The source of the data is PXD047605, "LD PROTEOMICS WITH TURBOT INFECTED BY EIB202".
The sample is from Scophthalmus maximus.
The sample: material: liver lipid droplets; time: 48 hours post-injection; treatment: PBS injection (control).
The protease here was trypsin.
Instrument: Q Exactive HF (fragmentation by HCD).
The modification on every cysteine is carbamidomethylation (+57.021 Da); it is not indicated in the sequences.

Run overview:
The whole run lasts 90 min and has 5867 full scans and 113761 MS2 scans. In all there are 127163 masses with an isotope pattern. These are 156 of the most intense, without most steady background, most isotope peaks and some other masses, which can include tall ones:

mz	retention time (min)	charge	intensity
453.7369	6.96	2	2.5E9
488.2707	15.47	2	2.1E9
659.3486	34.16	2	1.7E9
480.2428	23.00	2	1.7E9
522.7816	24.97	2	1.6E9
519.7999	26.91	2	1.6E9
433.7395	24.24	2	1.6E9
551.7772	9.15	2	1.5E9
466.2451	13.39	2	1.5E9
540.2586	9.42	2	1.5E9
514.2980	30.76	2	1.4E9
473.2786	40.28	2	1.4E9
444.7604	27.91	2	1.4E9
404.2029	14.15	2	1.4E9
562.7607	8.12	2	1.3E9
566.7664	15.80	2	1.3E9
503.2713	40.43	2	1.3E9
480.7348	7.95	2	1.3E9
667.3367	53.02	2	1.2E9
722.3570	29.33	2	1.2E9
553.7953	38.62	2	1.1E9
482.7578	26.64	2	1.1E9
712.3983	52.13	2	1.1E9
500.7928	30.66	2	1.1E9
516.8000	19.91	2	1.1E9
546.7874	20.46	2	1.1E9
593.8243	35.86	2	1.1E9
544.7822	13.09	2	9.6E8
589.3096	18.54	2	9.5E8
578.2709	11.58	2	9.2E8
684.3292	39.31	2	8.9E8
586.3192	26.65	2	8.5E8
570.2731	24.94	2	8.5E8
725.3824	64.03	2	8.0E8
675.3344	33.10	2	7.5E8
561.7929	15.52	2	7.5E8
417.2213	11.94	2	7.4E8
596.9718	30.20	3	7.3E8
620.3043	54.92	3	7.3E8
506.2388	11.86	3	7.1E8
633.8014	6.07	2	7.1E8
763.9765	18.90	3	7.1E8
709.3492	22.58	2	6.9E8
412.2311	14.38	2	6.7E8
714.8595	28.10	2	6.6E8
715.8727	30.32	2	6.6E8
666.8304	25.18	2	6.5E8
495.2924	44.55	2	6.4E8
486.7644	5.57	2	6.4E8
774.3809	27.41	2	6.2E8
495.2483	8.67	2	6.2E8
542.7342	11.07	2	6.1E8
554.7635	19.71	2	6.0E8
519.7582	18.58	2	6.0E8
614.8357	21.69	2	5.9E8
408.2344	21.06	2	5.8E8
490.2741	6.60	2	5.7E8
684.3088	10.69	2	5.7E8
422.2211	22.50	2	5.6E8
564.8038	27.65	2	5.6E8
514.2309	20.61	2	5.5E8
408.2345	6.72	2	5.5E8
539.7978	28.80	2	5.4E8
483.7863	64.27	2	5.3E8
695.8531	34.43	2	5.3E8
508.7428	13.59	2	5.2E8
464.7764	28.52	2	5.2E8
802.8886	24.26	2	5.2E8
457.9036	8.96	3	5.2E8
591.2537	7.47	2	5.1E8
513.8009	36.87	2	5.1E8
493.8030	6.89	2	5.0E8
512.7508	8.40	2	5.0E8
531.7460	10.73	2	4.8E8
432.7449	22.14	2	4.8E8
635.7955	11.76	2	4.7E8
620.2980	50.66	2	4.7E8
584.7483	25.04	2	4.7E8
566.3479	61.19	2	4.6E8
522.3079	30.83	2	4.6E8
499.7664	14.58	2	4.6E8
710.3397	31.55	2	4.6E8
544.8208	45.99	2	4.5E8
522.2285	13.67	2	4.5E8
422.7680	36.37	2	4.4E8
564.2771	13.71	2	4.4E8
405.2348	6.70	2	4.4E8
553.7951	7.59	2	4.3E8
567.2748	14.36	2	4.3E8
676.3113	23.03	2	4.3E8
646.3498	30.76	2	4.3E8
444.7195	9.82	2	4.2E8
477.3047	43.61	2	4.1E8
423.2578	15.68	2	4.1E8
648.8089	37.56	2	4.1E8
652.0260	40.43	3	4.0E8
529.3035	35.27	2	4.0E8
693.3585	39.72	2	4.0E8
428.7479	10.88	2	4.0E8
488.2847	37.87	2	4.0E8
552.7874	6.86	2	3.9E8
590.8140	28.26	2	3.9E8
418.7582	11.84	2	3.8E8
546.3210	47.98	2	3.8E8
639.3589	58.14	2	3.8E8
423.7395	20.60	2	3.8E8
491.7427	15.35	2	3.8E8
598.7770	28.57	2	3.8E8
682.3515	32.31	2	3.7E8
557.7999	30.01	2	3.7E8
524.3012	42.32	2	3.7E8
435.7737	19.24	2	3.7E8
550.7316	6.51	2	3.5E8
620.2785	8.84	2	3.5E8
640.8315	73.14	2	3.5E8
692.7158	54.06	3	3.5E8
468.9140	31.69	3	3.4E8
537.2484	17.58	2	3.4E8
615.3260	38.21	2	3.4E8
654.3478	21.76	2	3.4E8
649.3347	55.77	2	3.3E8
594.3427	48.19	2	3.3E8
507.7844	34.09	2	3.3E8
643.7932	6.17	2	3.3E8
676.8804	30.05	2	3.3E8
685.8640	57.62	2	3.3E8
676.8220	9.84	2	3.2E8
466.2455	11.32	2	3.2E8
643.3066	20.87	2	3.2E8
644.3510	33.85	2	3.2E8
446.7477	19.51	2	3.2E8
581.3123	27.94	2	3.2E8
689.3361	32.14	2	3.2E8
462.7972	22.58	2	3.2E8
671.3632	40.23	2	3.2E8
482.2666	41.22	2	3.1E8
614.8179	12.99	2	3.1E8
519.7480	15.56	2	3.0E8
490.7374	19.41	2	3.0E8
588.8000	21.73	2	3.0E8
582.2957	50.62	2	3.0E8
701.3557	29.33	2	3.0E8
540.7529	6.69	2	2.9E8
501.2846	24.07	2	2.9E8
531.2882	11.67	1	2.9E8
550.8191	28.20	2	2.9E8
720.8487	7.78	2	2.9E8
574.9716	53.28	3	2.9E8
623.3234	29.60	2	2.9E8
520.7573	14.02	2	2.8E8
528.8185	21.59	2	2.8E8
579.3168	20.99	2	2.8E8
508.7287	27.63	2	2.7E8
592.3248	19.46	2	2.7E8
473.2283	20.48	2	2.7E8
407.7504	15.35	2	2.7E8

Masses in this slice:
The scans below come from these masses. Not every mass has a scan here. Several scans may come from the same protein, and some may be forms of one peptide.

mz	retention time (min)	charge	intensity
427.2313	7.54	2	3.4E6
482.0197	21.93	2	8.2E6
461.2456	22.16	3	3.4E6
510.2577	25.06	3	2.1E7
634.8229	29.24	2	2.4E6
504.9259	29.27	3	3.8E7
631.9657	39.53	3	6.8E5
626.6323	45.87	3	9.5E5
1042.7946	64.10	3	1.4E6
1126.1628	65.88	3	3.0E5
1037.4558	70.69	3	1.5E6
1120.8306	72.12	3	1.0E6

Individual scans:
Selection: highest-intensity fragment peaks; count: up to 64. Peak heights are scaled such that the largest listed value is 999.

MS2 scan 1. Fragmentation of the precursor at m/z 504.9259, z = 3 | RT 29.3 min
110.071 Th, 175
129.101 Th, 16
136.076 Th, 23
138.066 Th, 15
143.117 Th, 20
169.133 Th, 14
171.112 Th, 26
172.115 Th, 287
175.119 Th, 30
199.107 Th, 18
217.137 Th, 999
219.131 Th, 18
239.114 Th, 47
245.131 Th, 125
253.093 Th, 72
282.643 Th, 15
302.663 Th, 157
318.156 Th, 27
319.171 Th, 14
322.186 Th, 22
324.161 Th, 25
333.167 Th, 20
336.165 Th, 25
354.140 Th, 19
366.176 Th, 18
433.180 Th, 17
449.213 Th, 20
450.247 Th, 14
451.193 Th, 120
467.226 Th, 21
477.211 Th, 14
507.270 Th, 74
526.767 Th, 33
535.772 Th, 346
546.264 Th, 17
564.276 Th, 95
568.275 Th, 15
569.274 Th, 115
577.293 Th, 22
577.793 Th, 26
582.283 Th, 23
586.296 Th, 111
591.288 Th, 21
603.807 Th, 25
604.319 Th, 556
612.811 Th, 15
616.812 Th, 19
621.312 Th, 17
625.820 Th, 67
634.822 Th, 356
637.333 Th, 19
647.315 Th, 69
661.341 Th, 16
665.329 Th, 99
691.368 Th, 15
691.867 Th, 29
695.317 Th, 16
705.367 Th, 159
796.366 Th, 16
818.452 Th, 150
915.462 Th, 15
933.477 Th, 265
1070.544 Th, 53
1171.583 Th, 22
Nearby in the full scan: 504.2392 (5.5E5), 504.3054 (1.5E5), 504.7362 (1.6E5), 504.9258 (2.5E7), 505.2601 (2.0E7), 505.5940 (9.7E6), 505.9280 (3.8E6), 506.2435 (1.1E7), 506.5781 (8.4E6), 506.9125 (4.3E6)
Annotated peaks: 110.07 = immonium H; 171.11 = int(PT-CO); 175.12 = y1; 199.11 = int(PT); 217.14 = a2; 239.11 = int(TH); 245.13 = b2; 253.09 = int(HD); 302.66 = y5(2+); 318.16 = int(PTH-H2O); 322.19 = y2; 336.17 = int(PTH); 354.14 = int(THD); 366.18 = int(HDL); 450.25 = y3; 451.19 = int(PTHD); 467.23 = int(THDL); 507.27 = y4; 526.77 = y9-H2O(2+); 535.77 = y9(2+); 564.28 = int(PTHDL); 577.29 = y10-H2O(2+); 577.79 = y10-H2O(2+)+i; 586.30 = y10(2+); 604.32 = y5; 625.82 = y11-H2O(2+); 634.82 = y11(2+); 665.33 = int(PTHDLT); 691.37 = y12(2+); 695.32 = b6; 705.37 = y6; 818.45 = y7; 915.46 = y8-H2O; 933.48 = y8; 1070.54 = y9; 1171.58 = y10
Proposed sequence: MIPTHDLTPGQFR [0.99]

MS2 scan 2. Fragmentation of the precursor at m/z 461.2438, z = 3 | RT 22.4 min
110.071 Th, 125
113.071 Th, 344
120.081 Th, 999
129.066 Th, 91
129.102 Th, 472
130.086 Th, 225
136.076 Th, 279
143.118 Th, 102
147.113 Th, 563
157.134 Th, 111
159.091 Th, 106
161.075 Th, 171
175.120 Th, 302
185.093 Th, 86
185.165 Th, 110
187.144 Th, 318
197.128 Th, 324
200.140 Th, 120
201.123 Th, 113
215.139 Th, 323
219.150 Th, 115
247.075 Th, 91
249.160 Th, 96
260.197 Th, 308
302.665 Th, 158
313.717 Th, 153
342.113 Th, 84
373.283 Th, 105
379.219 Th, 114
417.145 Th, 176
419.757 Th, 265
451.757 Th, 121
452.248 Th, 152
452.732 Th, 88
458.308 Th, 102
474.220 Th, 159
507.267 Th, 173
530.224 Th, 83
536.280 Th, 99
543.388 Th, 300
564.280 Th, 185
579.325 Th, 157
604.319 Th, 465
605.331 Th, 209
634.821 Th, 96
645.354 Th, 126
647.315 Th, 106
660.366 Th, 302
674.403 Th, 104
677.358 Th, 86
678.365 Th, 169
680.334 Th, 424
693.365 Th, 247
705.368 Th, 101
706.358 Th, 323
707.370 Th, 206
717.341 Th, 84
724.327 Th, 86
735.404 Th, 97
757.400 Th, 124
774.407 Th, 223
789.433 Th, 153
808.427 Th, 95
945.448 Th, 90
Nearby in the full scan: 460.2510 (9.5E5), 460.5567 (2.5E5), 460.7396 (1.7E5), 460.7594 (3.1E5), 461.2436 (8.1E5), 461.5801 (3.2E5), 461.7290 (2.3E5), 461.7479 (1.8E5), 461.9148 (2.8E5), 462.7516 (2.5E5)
Compared with scan 1, this peptide measures about 131.05 Da lighter. Recurring here: that scan's y1, y4, y5, y5(2+), y6 and y11(2+). Shifted by that mass: that scan's b6 to 564.28 (b5 here).
Annotated peaks: 110.07 = immonium H; 120.08 = immonium F; 175.12 = y1; 302.67 = y5(2+); 507.27 = y4; 536.28 = a5; 564.28 = b5; 604.32 = y5; 634.82 = y11(2+); 677.36 = b6; 705.37 = y6
Proposed sequence: IPTHDLTPGQFR [0.99]

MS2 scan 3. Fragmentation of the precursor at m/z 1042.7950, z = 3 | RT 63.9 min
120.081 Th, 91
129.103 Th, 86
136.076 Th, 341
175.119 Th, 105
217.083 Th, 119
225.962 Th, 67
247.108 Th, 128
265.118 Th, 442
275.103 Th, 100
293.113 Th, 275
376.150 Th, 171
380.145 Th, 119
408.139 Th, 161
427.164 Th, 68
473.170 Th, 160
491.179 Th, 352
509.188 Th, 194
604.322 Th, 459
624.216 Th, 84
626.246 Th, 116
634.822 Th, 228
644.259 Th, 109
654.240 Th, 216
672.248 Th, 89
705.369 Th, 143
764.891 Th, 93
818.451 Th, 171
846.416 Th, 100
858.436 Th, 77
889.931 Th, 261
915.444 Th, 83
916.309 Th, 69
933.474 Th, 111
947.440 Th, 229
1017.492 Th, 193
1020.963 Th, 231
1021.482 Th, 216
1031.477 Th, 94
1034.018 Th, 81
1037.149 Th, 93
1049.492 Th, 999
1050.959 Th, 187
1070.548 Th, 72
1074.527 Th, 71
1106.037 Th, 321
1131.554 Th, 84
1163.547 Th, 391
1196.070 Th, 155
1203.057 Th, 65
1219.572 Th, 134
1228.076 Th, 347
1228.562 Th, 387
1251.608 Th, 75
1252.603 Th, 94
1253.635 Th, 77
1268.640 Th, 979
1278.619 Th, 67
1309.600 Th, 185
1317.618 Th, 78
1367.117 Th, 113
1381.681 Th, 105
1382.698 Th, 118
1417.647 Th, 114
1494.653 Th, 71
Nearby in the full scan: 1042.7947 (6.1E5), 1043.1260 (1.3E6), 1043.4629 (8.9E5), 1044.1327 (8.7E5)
Relative to scan 1, this peptide measures about 1613.61 Da heavier. Shared peaks include scan 1's y1, y5, y6, y7, y8, y9 and y11(2+).
Annotated peaks: 120.08 = immonium F; 136.08 = immonium Y; 175.12 = y1; 217.08 = int(TD); 265.12 = a2; 275.10 = b2-H2O; 293.11 = b2; 376.15 = b3-H2O; 380.15 = int(YTD); 408.14 = int(DYE); 491.18 = b4-H2O; 509.19 = b4; 604.32 = y5; 634.82 = y11(2+); 644.26 = a5; 654.24 = b5-H2O; 672.25 = b5; 705.37 = y6; 764.89 = y13(2+); 818.45 = y7; 846.42 = y14(2+); 889.93 = y15(2+); 915.44 = y16-CH4SO(2+); 916.31 = b7; 933.47 = y8; 947.44 = y16(2+); 1017.49 = y18-CH4SO(2+); 1020.96 = y17(2+); 1049.49 = y18(2+); 1070.55 = y9; 1106.04 = y19(2+); 1131.55 = y20-CH4SO(2+); 1163.55 = y20(2+); 1196.07 = y21-CH4SO(2+); 1219.57 = y21-NH3(2+); 1228.08 = y21(2+); 1251.61 = y11-NH3; 1252.60 = y11-NH3+i; 1268.64 = y11; 1309.60 = y22(2+); 1367.12 = y23(2+); 1417.65 = y24(2+)
Proposed sequence: EYTDYEDLGFDSYM(+15.99)IPTHDLTPGQFR [0.99]

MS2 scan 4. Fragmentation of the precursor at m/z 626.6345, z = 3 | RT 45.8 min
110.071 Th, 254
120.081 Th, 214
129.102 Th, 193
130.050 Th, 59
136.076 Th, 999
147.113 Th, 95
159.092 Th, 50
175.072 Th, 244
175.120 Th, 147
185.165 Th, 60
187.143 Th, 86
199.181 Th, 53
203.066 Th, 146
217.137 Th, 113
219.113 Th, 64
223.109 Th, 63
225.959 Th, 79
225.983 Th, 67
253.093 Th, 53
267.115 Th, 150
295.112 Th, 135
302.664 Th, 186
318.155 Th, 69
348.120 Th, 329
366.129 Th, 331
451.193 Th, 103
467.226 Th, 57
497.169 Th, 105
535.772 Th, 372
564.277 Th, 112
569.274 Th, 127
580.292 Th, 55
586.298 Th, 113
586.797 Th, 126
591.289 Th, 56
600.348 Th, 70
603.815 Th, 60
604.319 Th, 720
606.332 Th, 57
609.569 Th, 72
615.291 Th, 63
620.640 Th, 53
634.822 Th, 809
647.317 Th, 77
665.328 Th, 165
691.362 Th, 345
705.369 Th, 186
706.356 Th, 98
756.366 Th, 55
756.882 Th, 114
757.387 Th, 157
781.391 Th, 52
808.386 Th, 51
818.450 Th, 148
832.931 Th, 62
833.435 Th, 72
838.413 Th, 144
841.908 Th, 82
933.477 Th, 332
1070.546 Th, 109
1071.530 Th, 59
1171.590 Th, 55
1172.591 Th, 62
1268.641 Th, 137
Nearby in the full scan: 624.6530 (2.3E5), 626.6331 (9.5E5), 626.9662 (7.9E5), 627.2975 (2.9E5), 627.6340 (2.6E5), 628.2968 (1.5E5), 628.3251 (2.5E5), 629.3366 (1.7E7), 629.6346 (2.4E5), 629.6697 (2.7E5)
Against scan 1, the neutral mass is about 365.13 Da heavier. The peaks in common include that scan's y7, y8, y9, y9(2+), y10, y10(2+), y11(2+) and y12(2+).
Annotated peaks: 110.07 = immonium H; 120.08 = immonium F; 136.08 = immonium Y; 175.07 = a2; 175.12 = y1; 203.07 = b2; 253.09 = int(HD); 267.12 = int(YM-CO); 295.11 = int(YM); 302.66 = y5(2+); 348.12 = b3-H2O; 366.13 = b3; 451.19 = int(PTHD); 467.23 = int(THDL); 497.17 = b4; 535.77 = y9(2+); 564.28 = int(PTHDL); 586.30 = y10(2+); 586.80 = y10(2+)+i; 604.32 = y5; 620.64 = parent-H2O(3+); 634.82 = y11(2+); 665.33 = int(PTHDLT); 691.36 = y12(2+); 705.37 = y6; 756.88 = y13(2+); 757.39 = y13(2+)+i; 818.45 = y7; 838.41 = y14(2+); 933.48 = y8; 1070.55 = y9; 1171.59 = y10; 1172.59 = y10+i; 1268.64 = y11
Proposed sequence: DSYMIPTHDLTPGQFR [0.99]

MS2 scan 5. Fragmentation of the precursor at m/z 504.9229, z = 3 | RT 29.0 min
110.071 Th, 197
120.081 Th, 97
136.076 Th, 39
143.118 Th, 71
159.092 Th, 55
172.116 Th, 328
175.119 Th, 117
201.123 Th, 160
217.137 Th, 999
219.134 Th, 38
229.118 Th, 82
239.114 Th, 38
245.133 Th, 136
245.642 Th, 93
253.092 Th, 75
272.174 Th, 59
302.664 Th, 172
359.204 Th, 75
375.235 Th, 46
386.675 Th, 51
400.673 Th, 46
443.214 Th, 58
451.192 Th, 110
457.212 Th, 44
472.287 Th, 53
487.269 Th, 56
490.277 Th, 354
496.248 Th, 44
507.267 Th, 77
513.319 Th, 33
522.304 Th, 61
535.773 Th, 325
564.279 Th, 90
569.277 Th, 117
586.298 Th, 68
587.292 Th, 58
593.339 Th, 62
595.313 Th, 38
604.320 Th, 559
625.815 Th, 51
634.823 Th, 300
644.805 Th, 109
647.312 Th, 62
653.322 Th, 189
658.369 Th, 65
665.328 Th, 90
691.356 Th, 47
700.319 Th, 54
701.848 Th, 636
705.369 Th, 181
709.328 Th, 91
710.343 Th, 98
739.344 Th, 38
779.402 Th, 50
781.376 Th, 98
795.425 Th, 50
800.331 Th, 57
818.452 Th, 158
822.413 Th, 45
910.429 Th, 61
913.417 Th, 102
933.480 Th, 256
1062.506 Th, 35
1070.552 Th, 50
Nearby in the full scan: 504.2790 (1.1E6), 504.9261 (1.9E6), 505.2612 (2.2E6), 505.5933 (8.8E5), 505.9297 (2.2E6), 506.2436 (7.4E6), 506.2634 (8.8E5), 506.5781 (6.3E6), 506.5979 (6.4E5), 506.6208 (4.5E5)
Same precursor as scan 1 and at about the same time. Shared peaks include scan 1's y5, y5(2+), y6, y7, y8, y9(2+), y10(2+) and y11(2+).
Annotated peaks: 110.07 = immonium H; 120.08 = immonium F; 175.12 = y1; 201.12 = int(DL-CO); 217.14 = a2; 229.12 = int(DL); 239.11 = int(TH); 245.13 = b2; 253.09 = int(HD); 302.66 = y5(2+); 451.19 = int(PTHD); 507.27 = y4; 535.77 = y9(2+); 564.28 = int(PTHDL); 586.30 = y10(2+); 587.29 = y5-NH3; 604.32 = y5; 625.82 = y11-H2O(2+); 634.82 = y11(2+); 665.33 = int(PTHDLT); 705.37 = y6; 818.45 = y7; 933.48 = y8
Proposed sequence: MIPTHDLTPGQFR [0.90]

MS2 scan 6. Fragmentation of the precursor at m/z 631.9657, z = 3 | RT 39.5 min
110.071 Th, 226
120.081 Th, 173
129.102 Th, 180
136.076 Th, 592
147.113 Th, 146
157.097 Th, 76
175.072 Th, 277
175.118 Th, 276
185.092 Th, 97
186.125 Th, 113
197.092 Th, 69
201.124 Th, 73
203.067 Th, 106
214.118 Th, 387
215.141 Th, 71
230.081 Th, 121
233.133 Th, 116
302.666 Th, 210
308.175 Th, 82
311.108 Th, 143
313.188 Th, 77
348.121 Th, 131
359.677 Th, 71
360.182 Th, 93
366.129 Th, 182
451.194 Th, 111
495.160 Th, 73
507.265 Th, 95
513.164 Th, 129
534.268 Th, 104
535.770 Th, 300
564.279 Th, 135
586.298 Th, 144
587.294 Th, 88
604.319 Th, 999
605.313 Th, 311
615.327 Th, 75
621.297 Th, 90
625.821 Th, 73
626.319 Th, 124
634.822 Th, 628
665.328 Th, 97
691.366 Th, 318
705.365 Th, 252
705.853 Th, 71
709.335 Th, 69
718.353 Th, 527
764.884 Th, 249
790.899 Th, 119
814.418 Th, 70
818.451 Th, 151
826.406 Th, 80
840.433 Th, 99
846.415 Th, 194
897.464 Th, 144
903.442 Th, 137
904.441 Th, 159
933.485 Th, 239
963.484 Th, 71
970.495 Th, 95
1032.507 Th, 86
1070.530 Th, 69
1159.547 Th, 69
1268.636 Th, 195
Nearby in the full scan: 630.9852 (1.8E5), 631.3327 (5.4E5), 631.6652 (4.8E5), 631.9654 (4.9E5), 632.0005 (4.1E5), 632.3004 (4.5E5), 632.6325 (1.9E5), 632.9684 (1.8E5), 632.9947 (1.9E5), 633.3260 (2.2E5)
Against scan 4, the neutral mass is about 15.99 Da heavier. The peaks in common include that scan's y7, y8, y9, y9(2+), y10(2+), y11, y11(2+) and y12(2+). Moved by the same mass, divided by the ion's charge: that scan's b4 to 513.16, y13(2+) to 764.88, y14(2+) to 846.42.
Annotated peaks: 110.07 = immonium H; 120.08 = immonium F; 136.08 = immonium Y; 175.07 = a2; 175.12 = y1; 203.07 = b2; 302.67 = y5(2+); 311.11 = int(YM(+15.99)); 348.12 = b3-H2O; 366.13 = b3; 451.19 = int(PTHD); 495.16 = b4-H2O; 507.27 = y4; 513.16 = b4; 535.77 = y9(2+); 564.28 = int(PTHDL); 586.30 = y10(2+); 587.29 = y5-NH3; 604.32 = y5; 625.82 = y11-H2O(2+); 626.32 = y11-NH3(2+); 634.82 = y11(2+); 665.33 = int(PTHDLT); 691.37 = y12(2+); 705.37 = y6; 764.88 = y13(2+); 814.42 = y14-CH4SO(2+); 818.45 = y7; 846.42 = y14(2+); 933.49 = y8; 1070.53 = y9; 1268.64 = y11
Proposed sequence: DSYM(+15.99)IPTHDLTPGQFR [0.99]

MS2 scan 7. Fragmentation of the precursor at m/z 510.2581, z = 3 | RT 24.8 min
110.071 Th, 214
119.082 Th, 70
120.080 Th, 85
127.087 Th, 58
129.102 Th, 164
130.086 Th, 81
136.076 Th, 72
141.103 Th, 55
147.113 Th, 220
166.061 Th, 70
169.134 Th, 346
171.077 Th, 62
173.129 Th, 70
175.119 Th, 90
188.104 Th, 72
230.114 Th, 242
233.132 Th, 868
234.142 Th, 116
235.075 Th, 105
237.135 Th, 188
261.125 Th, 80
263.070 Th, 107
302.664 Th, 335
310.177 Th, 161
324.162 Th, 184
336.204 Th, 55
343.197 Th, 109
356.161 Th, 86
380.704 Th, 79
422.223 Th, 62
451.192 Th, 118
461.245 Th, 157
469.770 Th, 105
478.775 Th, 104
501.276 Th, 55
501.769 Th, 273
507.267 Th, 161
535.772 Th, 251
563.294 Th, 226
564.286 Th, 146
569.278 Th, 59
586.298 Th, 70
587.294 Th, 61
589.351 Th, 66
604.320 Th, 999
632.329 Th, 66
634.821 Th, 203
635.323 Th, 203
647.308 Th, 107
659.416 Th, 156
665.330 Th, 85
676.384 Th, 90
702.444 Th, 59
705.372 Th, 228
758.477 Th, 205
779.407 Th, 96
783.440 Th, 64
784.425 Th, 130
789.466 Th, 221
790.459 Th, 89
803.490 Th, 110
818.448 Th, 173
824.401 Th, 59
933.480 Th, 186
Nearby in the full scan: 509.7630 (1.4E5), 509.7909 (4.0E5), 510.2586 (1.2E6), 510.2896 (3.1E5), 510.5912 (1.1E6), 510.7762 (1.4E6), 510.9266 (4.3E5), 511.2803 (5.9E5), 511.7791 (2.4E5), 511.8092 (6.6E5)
Against scan 1, this peptide measures about 16.00 Da heavier. Recurring here: that scan's y5, y5(2+), y6, y7, y8, y9(2+), y10(2+) and y11(2+). Shifted by that mass: that scan's b2 to 261.13.
Annotated peaks: 110.07 = immonium H; 120.08 = immonium F; 175.12 = y1; 233.13 = a2; 261.13 = b2; 302.66 = y5(2+); 356.16 = b6(2+); 451.19 = int(PTHD); 461.25 = y12(3+); 507.27 = y4; 535.77 = y9(2+); 586.30 = y10(2+); 587.29 = y5-NH3; 604.32 = y5; 634.82 = y11(2+); 635.32 = y11(2+)+i; 665.33 = int(PTHDLT); 705.37 = y6; 818.45 = y7; 824.40 = b7; 933.48 = y8
Proposed sequence: M(+15.99)IPTHDLTPGQFR [0.99]

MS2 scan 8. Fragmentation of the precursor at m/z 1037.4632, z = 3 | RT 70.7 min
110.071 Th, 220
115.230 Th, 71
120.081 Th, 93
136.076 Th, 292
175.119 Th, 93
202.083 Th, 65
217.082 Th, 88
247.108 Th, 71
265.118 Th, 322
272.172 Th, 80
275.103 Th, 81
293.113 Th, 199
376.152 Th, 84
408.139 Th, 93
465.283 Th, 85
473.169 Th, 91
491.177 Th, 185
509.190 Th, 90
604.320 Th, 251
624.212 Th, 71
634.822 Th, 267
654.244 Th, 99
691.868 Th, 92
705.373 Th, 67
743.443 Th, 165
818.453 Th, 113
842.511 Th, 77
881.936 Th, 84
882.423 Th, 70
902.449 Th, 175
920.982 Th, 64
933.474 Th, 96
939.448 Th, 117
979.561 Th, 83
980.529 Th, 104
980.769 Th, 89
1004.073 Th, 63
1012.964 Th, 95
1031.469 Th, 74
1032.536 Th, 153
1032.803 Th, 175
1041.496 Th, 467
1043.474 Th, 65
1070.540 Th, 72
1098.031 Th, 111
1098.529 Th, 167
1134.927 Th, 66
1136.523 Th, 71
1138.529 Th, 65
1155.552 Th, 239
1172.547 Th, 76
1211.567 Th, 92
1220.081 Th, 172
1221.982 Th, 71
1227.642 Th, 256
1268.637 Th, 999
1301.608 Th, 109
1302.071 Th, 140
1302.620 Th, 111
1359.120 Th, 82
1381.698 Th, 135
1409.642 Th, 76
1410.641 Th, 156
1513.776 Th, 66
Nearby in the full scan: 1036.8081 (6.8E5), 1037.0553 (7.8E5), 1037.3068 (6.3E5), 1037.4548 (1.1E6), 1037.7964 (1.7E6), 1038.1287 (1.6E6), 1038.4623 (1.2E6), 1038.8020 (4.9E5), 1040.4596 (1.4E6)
Relative to scan 3, the neutral mass is about 16.00 Da lighter. Shared peaks include that scan's y1, y5, y6, y7, y8, y9, y11 and y11(2+). Moved by the same mass, divided by the ion's charge: that scan's y15(2+) to 881.94, y16(2+) to 939.45, y17(2+) to 1012.96, y18(2+) to 1041.50, y19(2+) to 1098.03.
Annotated peaks: 110.07 = immonium H; 120.08 = immonium F; 136.08 = immonium Y; 175.12 = y1; 217.08 = int(TD); 265.12 = a2; 275.10 = b2-H2O; 293.11 = b2; 376.15 = b3-H2O; 408.14 = int(DYE); 491.18 = b4-H2O; 509.19 = b4; 604.32 = y5; 634.82 = y11(2+); 654.24 = b5-H2O; 705.37 = y6; 818.45 = y7; 881.94 = y15(2+); 933.47 = y8; 939.45 = y16(2+); 1012.96 = y17(2+); 1031.47 = parent-H2O(3+); 1041.50 = y18(2+); 1070.54 = y9; 1098.03 = y19(2+); 1098.53 = y19(2+)+i; 1155.55 = y20(2+); 1211.57 = y21-NH3(2+); 1220.08 = y21(2+); 1268.64 = y11; 1301.61 = y22(2+); 1359.12 = y23(2+); 1381.70 = y12; 1409.64 = y24(2+)
Proposed sequence: EYTDYEDLGFDSYMIPTHDLTPGQFR [0.99]

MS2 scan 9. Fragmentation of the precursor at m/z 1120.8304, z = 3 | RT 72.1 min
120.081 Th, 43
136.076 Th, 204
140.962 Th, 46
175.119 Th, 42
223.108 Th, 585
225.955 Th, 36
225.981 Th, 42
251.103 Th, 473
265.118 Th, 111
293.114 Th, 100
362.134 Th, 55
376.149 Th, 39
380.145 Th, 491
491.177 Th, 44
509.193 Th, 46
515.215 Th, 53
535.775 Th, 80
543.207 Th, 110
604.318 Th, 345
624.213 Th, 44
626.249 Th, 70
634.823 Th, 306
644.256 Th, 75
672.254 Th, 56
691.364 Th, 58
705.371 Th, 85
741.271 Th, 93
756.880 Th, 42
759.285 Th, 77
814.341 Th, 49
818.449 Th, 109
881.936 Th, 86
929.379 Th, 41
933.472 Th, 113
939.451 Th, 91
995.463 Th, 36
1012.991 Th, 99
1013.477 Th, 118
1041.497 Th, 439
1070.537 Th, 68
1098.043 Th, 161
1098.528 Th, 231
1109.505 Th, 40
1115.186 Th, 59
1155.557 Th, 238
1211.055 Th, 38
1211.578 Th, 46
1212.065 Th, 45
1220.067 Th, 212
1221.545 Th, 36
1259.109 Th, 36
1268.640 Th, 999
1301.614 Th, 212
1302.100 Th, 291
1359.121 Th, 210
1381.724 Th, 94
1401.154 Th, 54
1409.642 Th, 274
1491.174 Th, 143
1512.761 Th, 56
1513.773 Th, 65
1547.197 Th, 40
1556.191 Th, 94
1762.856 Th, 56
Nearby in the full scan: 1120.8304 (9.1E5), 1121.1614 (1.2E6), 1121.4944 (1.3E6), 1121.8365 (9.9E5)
Against scan 8, this peptide measures about 250.10 Da heavier. Shared peaks include scan 8's y16(2+), y18(2+), y19(2+), y20(2+), y21(2+), y22(2+), y23(2+) and y24(2+). Moved by the same mass: that scan's b2 to 543.21 (b4 here), b4 to 759.29 (b6 here).
Annotated peaks: 120.08 = immonium F; 136.08 = immonium Y; 175.12 = y1; 223.11 = a2; 251.10 = b2; 265.12 = int(YT); 293.11 = int(YE); 362.13 = b3-H2O; 380.15 = b3; 515.22 = a4; 535.78 = y9(2+); 543.21 = b4; 604.32 = y5; 626.25 = b5-H2O; 634.82 = y11(2+); 644.26 = b5; 691.36 = y12(2+); 705.37 = y6; 741.27 = b6-H2O; 756.88 = y13(2+); 759.29 = b6; 818.45 = y7; 881.94 = y15(2+); 933.47 = y8; 939.45 = y16(2+); 1012.99 = y17(2+); 1041.50 = y18(2+); 1070.54 = y9; 1098.04 = y19(2+); 1155.56 = y20(2+); 1211.06 = y21-H2O(2+); 1220.07 = y21(2+); 1268.64 = y11; 1301.61 = y22(2+); 1359.12 = y23(2+); 1381.72 = y12; 1409.64 = y24(2+); 1491.17 = y25(2+); 1512.76 = y13; 1513.77 = y13+i; 1547.20 = y26-NH3(2+); 1762.86 = y15
Proposed sequence: SYEYTDYEDLGFDSYMIPTHDLTPGQFR [0.99]

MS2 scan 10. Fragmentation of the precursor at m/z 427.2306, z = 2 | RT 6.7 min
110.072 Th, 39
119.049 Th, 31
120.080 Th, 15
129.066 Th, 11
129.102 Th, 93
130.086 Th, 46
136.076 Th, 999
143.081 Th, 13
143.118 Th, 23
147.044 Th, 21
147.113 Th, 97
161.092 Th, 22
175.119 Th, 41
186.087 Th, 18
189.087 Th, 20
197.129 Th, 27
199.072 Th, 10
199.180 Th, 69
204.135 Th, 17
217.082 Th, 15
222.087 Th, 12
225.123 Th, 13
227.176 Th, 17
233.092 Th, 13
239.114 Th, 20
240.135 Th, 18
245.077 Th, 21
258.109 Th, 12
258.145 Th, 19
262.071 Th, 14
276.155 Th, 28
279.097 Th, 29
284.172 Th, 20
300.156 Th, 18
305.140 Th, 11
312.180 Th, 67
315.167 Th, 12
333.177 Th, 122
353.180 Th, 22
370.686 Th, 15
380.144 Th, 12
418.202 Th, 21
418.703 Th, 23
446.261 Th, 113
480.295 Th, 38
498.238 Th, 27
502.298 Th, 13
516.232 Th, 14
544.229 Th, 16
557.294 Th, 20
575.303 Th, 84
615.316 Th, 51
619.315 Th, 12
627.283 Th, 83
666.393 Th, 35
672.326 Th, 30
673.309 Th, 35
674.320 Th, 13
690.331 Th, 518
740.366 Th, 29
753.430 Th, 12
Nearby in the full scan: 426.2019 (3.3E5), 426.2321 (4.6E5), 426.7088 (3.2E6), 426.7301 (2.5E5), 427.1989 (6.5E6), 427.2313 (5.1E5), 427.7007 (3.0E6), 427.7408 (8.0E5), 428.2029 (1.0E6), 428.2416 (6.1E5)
Annotated peaks: 110.07 = immonium H; 175.12 = y1; 199.18 = a2; 227.18 = b2; 305.14 = y5-H2O(2+); 312.18 = y2; 370.69 = y6(2+); 498.24 = y4; 627.28 = y5; 740.37 = y6
Proposed sequence: LLEADHR [0.90]

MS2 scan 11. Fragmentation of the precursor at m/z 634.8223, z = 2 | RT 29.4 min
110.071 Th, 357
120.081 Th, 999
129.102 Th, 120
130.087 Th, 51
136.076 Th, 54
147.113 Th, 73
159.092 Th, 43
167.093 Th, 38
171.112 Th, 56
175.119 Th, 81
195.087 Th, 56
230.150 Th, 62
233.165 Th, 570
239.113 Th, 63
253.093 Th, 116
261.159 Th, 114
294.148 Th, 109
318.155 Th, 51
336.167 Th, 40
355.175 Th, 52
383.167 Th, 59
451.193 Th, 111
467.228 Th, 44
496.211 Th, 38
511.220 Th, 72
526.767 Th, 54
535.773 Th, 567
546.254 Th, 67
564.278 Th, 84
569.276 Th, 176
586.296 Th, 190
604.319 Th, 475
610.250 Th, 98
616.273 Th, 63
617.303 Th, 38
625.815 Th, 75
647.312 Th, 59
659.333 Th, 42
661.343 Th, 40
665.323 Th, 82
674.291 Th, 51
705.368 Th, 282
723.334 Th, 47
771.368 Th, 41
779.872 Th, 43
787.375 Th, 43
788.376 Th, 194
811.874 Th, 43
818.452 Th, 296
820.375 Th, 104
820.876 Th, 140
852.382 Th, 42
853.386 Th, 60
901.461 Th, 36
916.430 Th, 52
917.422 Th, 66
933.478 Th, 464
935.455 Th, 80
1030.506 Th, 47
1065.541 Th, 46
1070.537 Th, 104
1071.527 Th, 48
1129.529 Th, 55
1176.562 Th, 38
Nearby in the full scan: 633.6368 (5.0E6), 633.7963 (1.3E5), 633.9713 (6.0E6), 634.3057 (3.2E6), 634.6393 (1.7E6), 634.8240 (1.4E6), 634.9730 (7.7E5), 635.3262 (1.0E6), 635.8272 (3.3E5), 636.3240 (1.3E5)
Against scan 2, this peptide measures about 113.08 Da lighter. Recurring here: that scan's y1, y5 and y6. Moved by the same mass: that scan's b5 to 451.19 (b4 here), b6 to 564.28 (b5 here).
Annotated peaks: 110.07 = immonium H; 120.08 = immonium F; 171.11 = a2; 175.12 = y1; 239.11 = int(TH); 253.09 = int(HD); 294.15 = y5-NH3(2+); 318.16 = b3-H2O; 336.17 = b3; 451.19 = b4; 467.23 = int(THDL); 526.77 = y9-H2O(2+); 535.77 = y9(2+); 564.28 = b5; 586.30 = y10(2+); 604.32 = y5; 625.82 = parent-H2O(2+); 647.31 = b6-H2O; 665.32 = b6; 705.37 = y6; 818.45 = y7; 933.48 = y8; 1070.54 = y9
Proposed sequence: PTHDLTPGQFR [0.99]

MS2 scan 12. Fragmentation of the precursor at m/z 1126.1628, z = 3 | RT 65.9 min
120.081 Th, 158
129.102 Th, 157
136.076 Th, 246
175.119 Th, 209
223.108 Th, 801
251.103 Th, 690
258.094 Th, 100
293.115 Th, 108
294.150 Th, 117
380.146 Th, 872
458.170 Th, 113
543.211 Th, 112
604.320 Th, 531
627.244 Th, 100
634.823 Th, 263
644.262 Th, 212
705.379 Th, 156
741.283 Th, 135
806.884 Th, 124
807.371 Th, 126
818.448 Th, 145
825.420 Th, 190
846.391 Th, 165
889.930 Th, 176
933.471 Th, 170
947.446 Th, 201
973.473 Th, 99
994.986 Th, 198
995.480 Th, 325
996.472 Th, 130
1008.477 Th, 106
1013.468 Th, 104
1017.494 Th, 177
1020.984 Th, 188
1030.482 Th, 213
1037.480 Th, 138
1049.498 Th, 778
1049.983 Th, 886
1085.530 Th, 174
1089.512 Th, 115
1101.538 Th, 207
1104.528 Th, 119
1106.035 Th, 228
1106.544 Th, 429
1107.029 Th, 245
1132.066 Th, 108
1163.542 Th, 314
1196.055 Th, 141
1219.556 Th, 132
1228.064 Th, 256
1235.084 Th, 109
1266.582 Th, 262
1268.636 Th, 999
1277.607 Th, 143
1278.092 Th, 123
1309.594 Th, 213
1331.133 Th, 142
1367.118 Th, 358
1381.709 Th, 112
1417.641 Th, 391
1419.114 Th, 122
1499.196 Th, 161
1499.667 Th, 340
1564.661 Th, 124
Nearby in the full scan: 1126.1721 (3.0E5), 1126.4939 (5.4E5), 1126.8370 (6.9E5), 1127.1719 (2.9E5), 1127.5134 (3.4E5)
Relative to scan 9, this peptide measures about 16.00 Da heavier. Recurring here: scan 9's y1, y5, y6, y7, y8, y11, y11(2+) and y12. Shifted by that mass, divided by the ion's charge: that scan's y15(2+) to 889.93, y16(2+) to 947.45, y17(2+) to 1020.98, y18(2+) to 1049.50, y19(2+) to 1106.04.
Annotated peaks: 120.08 = immonium F; 136.08 = immonium Y; 175.12 = y1; 223.11 = a2; 251.10 = b2; 293.12 = int(YE); 294.15 = y5-NH3(2+); 380.15 = b3; 543.21 = b4; 604.32 = y5; 634.82 = y11(2+); 644.26 = b5; 705.38 = y6; 741.28 = b6-H2O; 818.45 = y7; 889.93 = y15(2+); 933.47 = y8; 947.45 = y16(2+); 1017.49 = y18-CH4SO(2+); 1020.98 = y17(2+); 1049.50 = y18(2+); 1106.04 = y19(2+); 1106.54 = y19(2+)+i; 1163.54 = y20(2+); 1219.56 = y21-NH3(2+); 1228.06 = y21(2+); 1268.64 = y11; 1277.61 = y22-CH4SO(2+); 1309.59 = y22(2+); 1367.12 = y23(2+); 1381.71 = y12; 1417.64 = y24(2+)
Proposed sequence: SYEYTDYEDLGFDSYM(+15.99)IPTHDLTPGQFR [0.99]

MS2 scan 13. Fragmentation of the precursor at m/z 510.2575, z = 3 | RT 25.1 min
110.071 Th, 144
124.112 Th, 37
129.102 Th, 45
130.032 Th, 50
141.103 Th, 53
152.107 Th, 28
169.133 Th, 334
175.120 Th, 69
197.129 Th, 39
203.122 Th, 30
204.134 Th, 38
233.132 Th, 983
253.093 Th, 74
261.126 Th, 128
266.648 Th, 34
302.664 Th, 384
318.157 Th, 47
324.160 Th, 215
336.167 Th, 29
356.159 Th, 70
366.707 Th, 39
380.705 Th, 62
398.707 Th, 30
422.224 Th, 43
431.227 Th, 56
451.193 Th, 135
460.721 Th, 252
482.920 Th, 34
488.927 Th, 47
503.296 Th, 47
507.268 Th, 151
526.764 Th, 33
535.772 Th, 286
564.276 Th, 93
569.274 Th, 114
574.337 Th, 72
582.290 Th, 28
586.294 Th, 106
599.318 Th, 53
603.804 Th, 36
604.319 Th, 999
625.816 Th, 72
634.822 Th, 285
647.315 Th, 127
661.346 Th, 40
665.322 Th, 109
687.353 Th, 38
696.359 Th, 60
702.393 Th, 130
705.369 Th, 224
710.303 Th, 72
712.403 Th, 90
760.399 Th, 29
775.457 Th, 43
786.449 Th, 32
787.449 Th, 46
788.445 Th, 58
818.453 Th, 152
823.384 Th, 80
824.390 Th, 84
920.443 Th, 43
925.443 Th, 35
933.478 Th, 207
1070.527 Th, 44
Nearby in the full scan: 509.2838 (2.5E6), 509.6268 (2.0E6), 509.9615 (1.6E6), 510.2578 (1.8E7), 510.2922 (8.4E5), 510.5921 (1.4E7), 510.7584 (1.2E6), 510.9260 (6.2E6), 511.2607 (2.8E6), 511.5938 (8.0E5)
The same precursor as scan 7 and at about the same time. Recurring here: that scan's y5, y5(2+), y6, y7, y8, y9(2+), y10(2+) and y11(2+).
Annotated peaks: 110.07 = immonium H; 175.12 = y1; 197.13 = b2-CH4SO; 233.13 = a2; 253.09 = int(HD); 261.13 = b2; 302.66 = y5(2+); 318.16 = int(PTH-H2O); 336.17 = int(PTH); 356.16 = b6(2+); 451.19 = int(PTHD); 488.93 = parent-CH4SO(3+); 507.27 = y4; 526.76 = y9-H2O(2+); 535.77 = y9(2+); 564.28 = int(PTHDL); 586.29 = y10(2+); 604.32 = y5; 625.82 = y11-H2O(2+); 634.82 = y11(2+); 647.32 = b6-CH4SO; 665.32 = int(PTHDLT); 687.35 = y6-H2O; 705.37 = y6; 760.40 = b7-CH4SO; 818.45 = y7; 824.39 = b7; 925.44 = b8; 933.48 = y8; 1070.53 = y9
Proposed sequence: M(+15.99)IPTHDLTPGQFR [0.99]

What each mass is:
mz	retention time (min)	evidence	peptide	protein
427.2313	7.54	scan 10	LLEADHR	COII
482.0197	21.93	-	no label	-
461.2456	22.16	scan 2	IPTHDLTPGQFR	COII
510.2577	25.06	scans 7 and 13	M(+15.99)IPTHDLTPGQFR	COII
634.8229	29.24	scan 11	PTHDLTPGQFR	COII
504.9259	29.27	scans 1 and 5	MIPTHDLTPGQFR	COII
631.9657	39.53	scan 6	DSYM(+15.99)IPTHDLTPGQFR	COII
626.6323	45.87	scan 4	DSYMIPTHDLTPGQFR	COII
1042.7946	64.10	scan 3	EYTDYEDLGFDSYM(+15.99)IPTHDLTPGQFR	COII
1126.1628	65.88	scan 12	SYEYTDYEDLGFDSYM(+15.99)IPTHDLTPGQFR	COII
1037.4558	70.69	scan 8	EYTDYEDLGFDSYMIPTHDLTPGQFR	COII
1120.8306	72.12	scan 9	SYEYTDYEDLGFDSYMIPTHDLTPGQFR	COII

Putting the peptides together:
- Scans 1, 2, 3, 4, 5, 6, 7, 8, 9, 10, 11, 12 and 13: 7 peptides of Cytochrome c oxidase subunit 2 (COII, C7S7A9). These scans cover residues 107-141 of its 230 residues.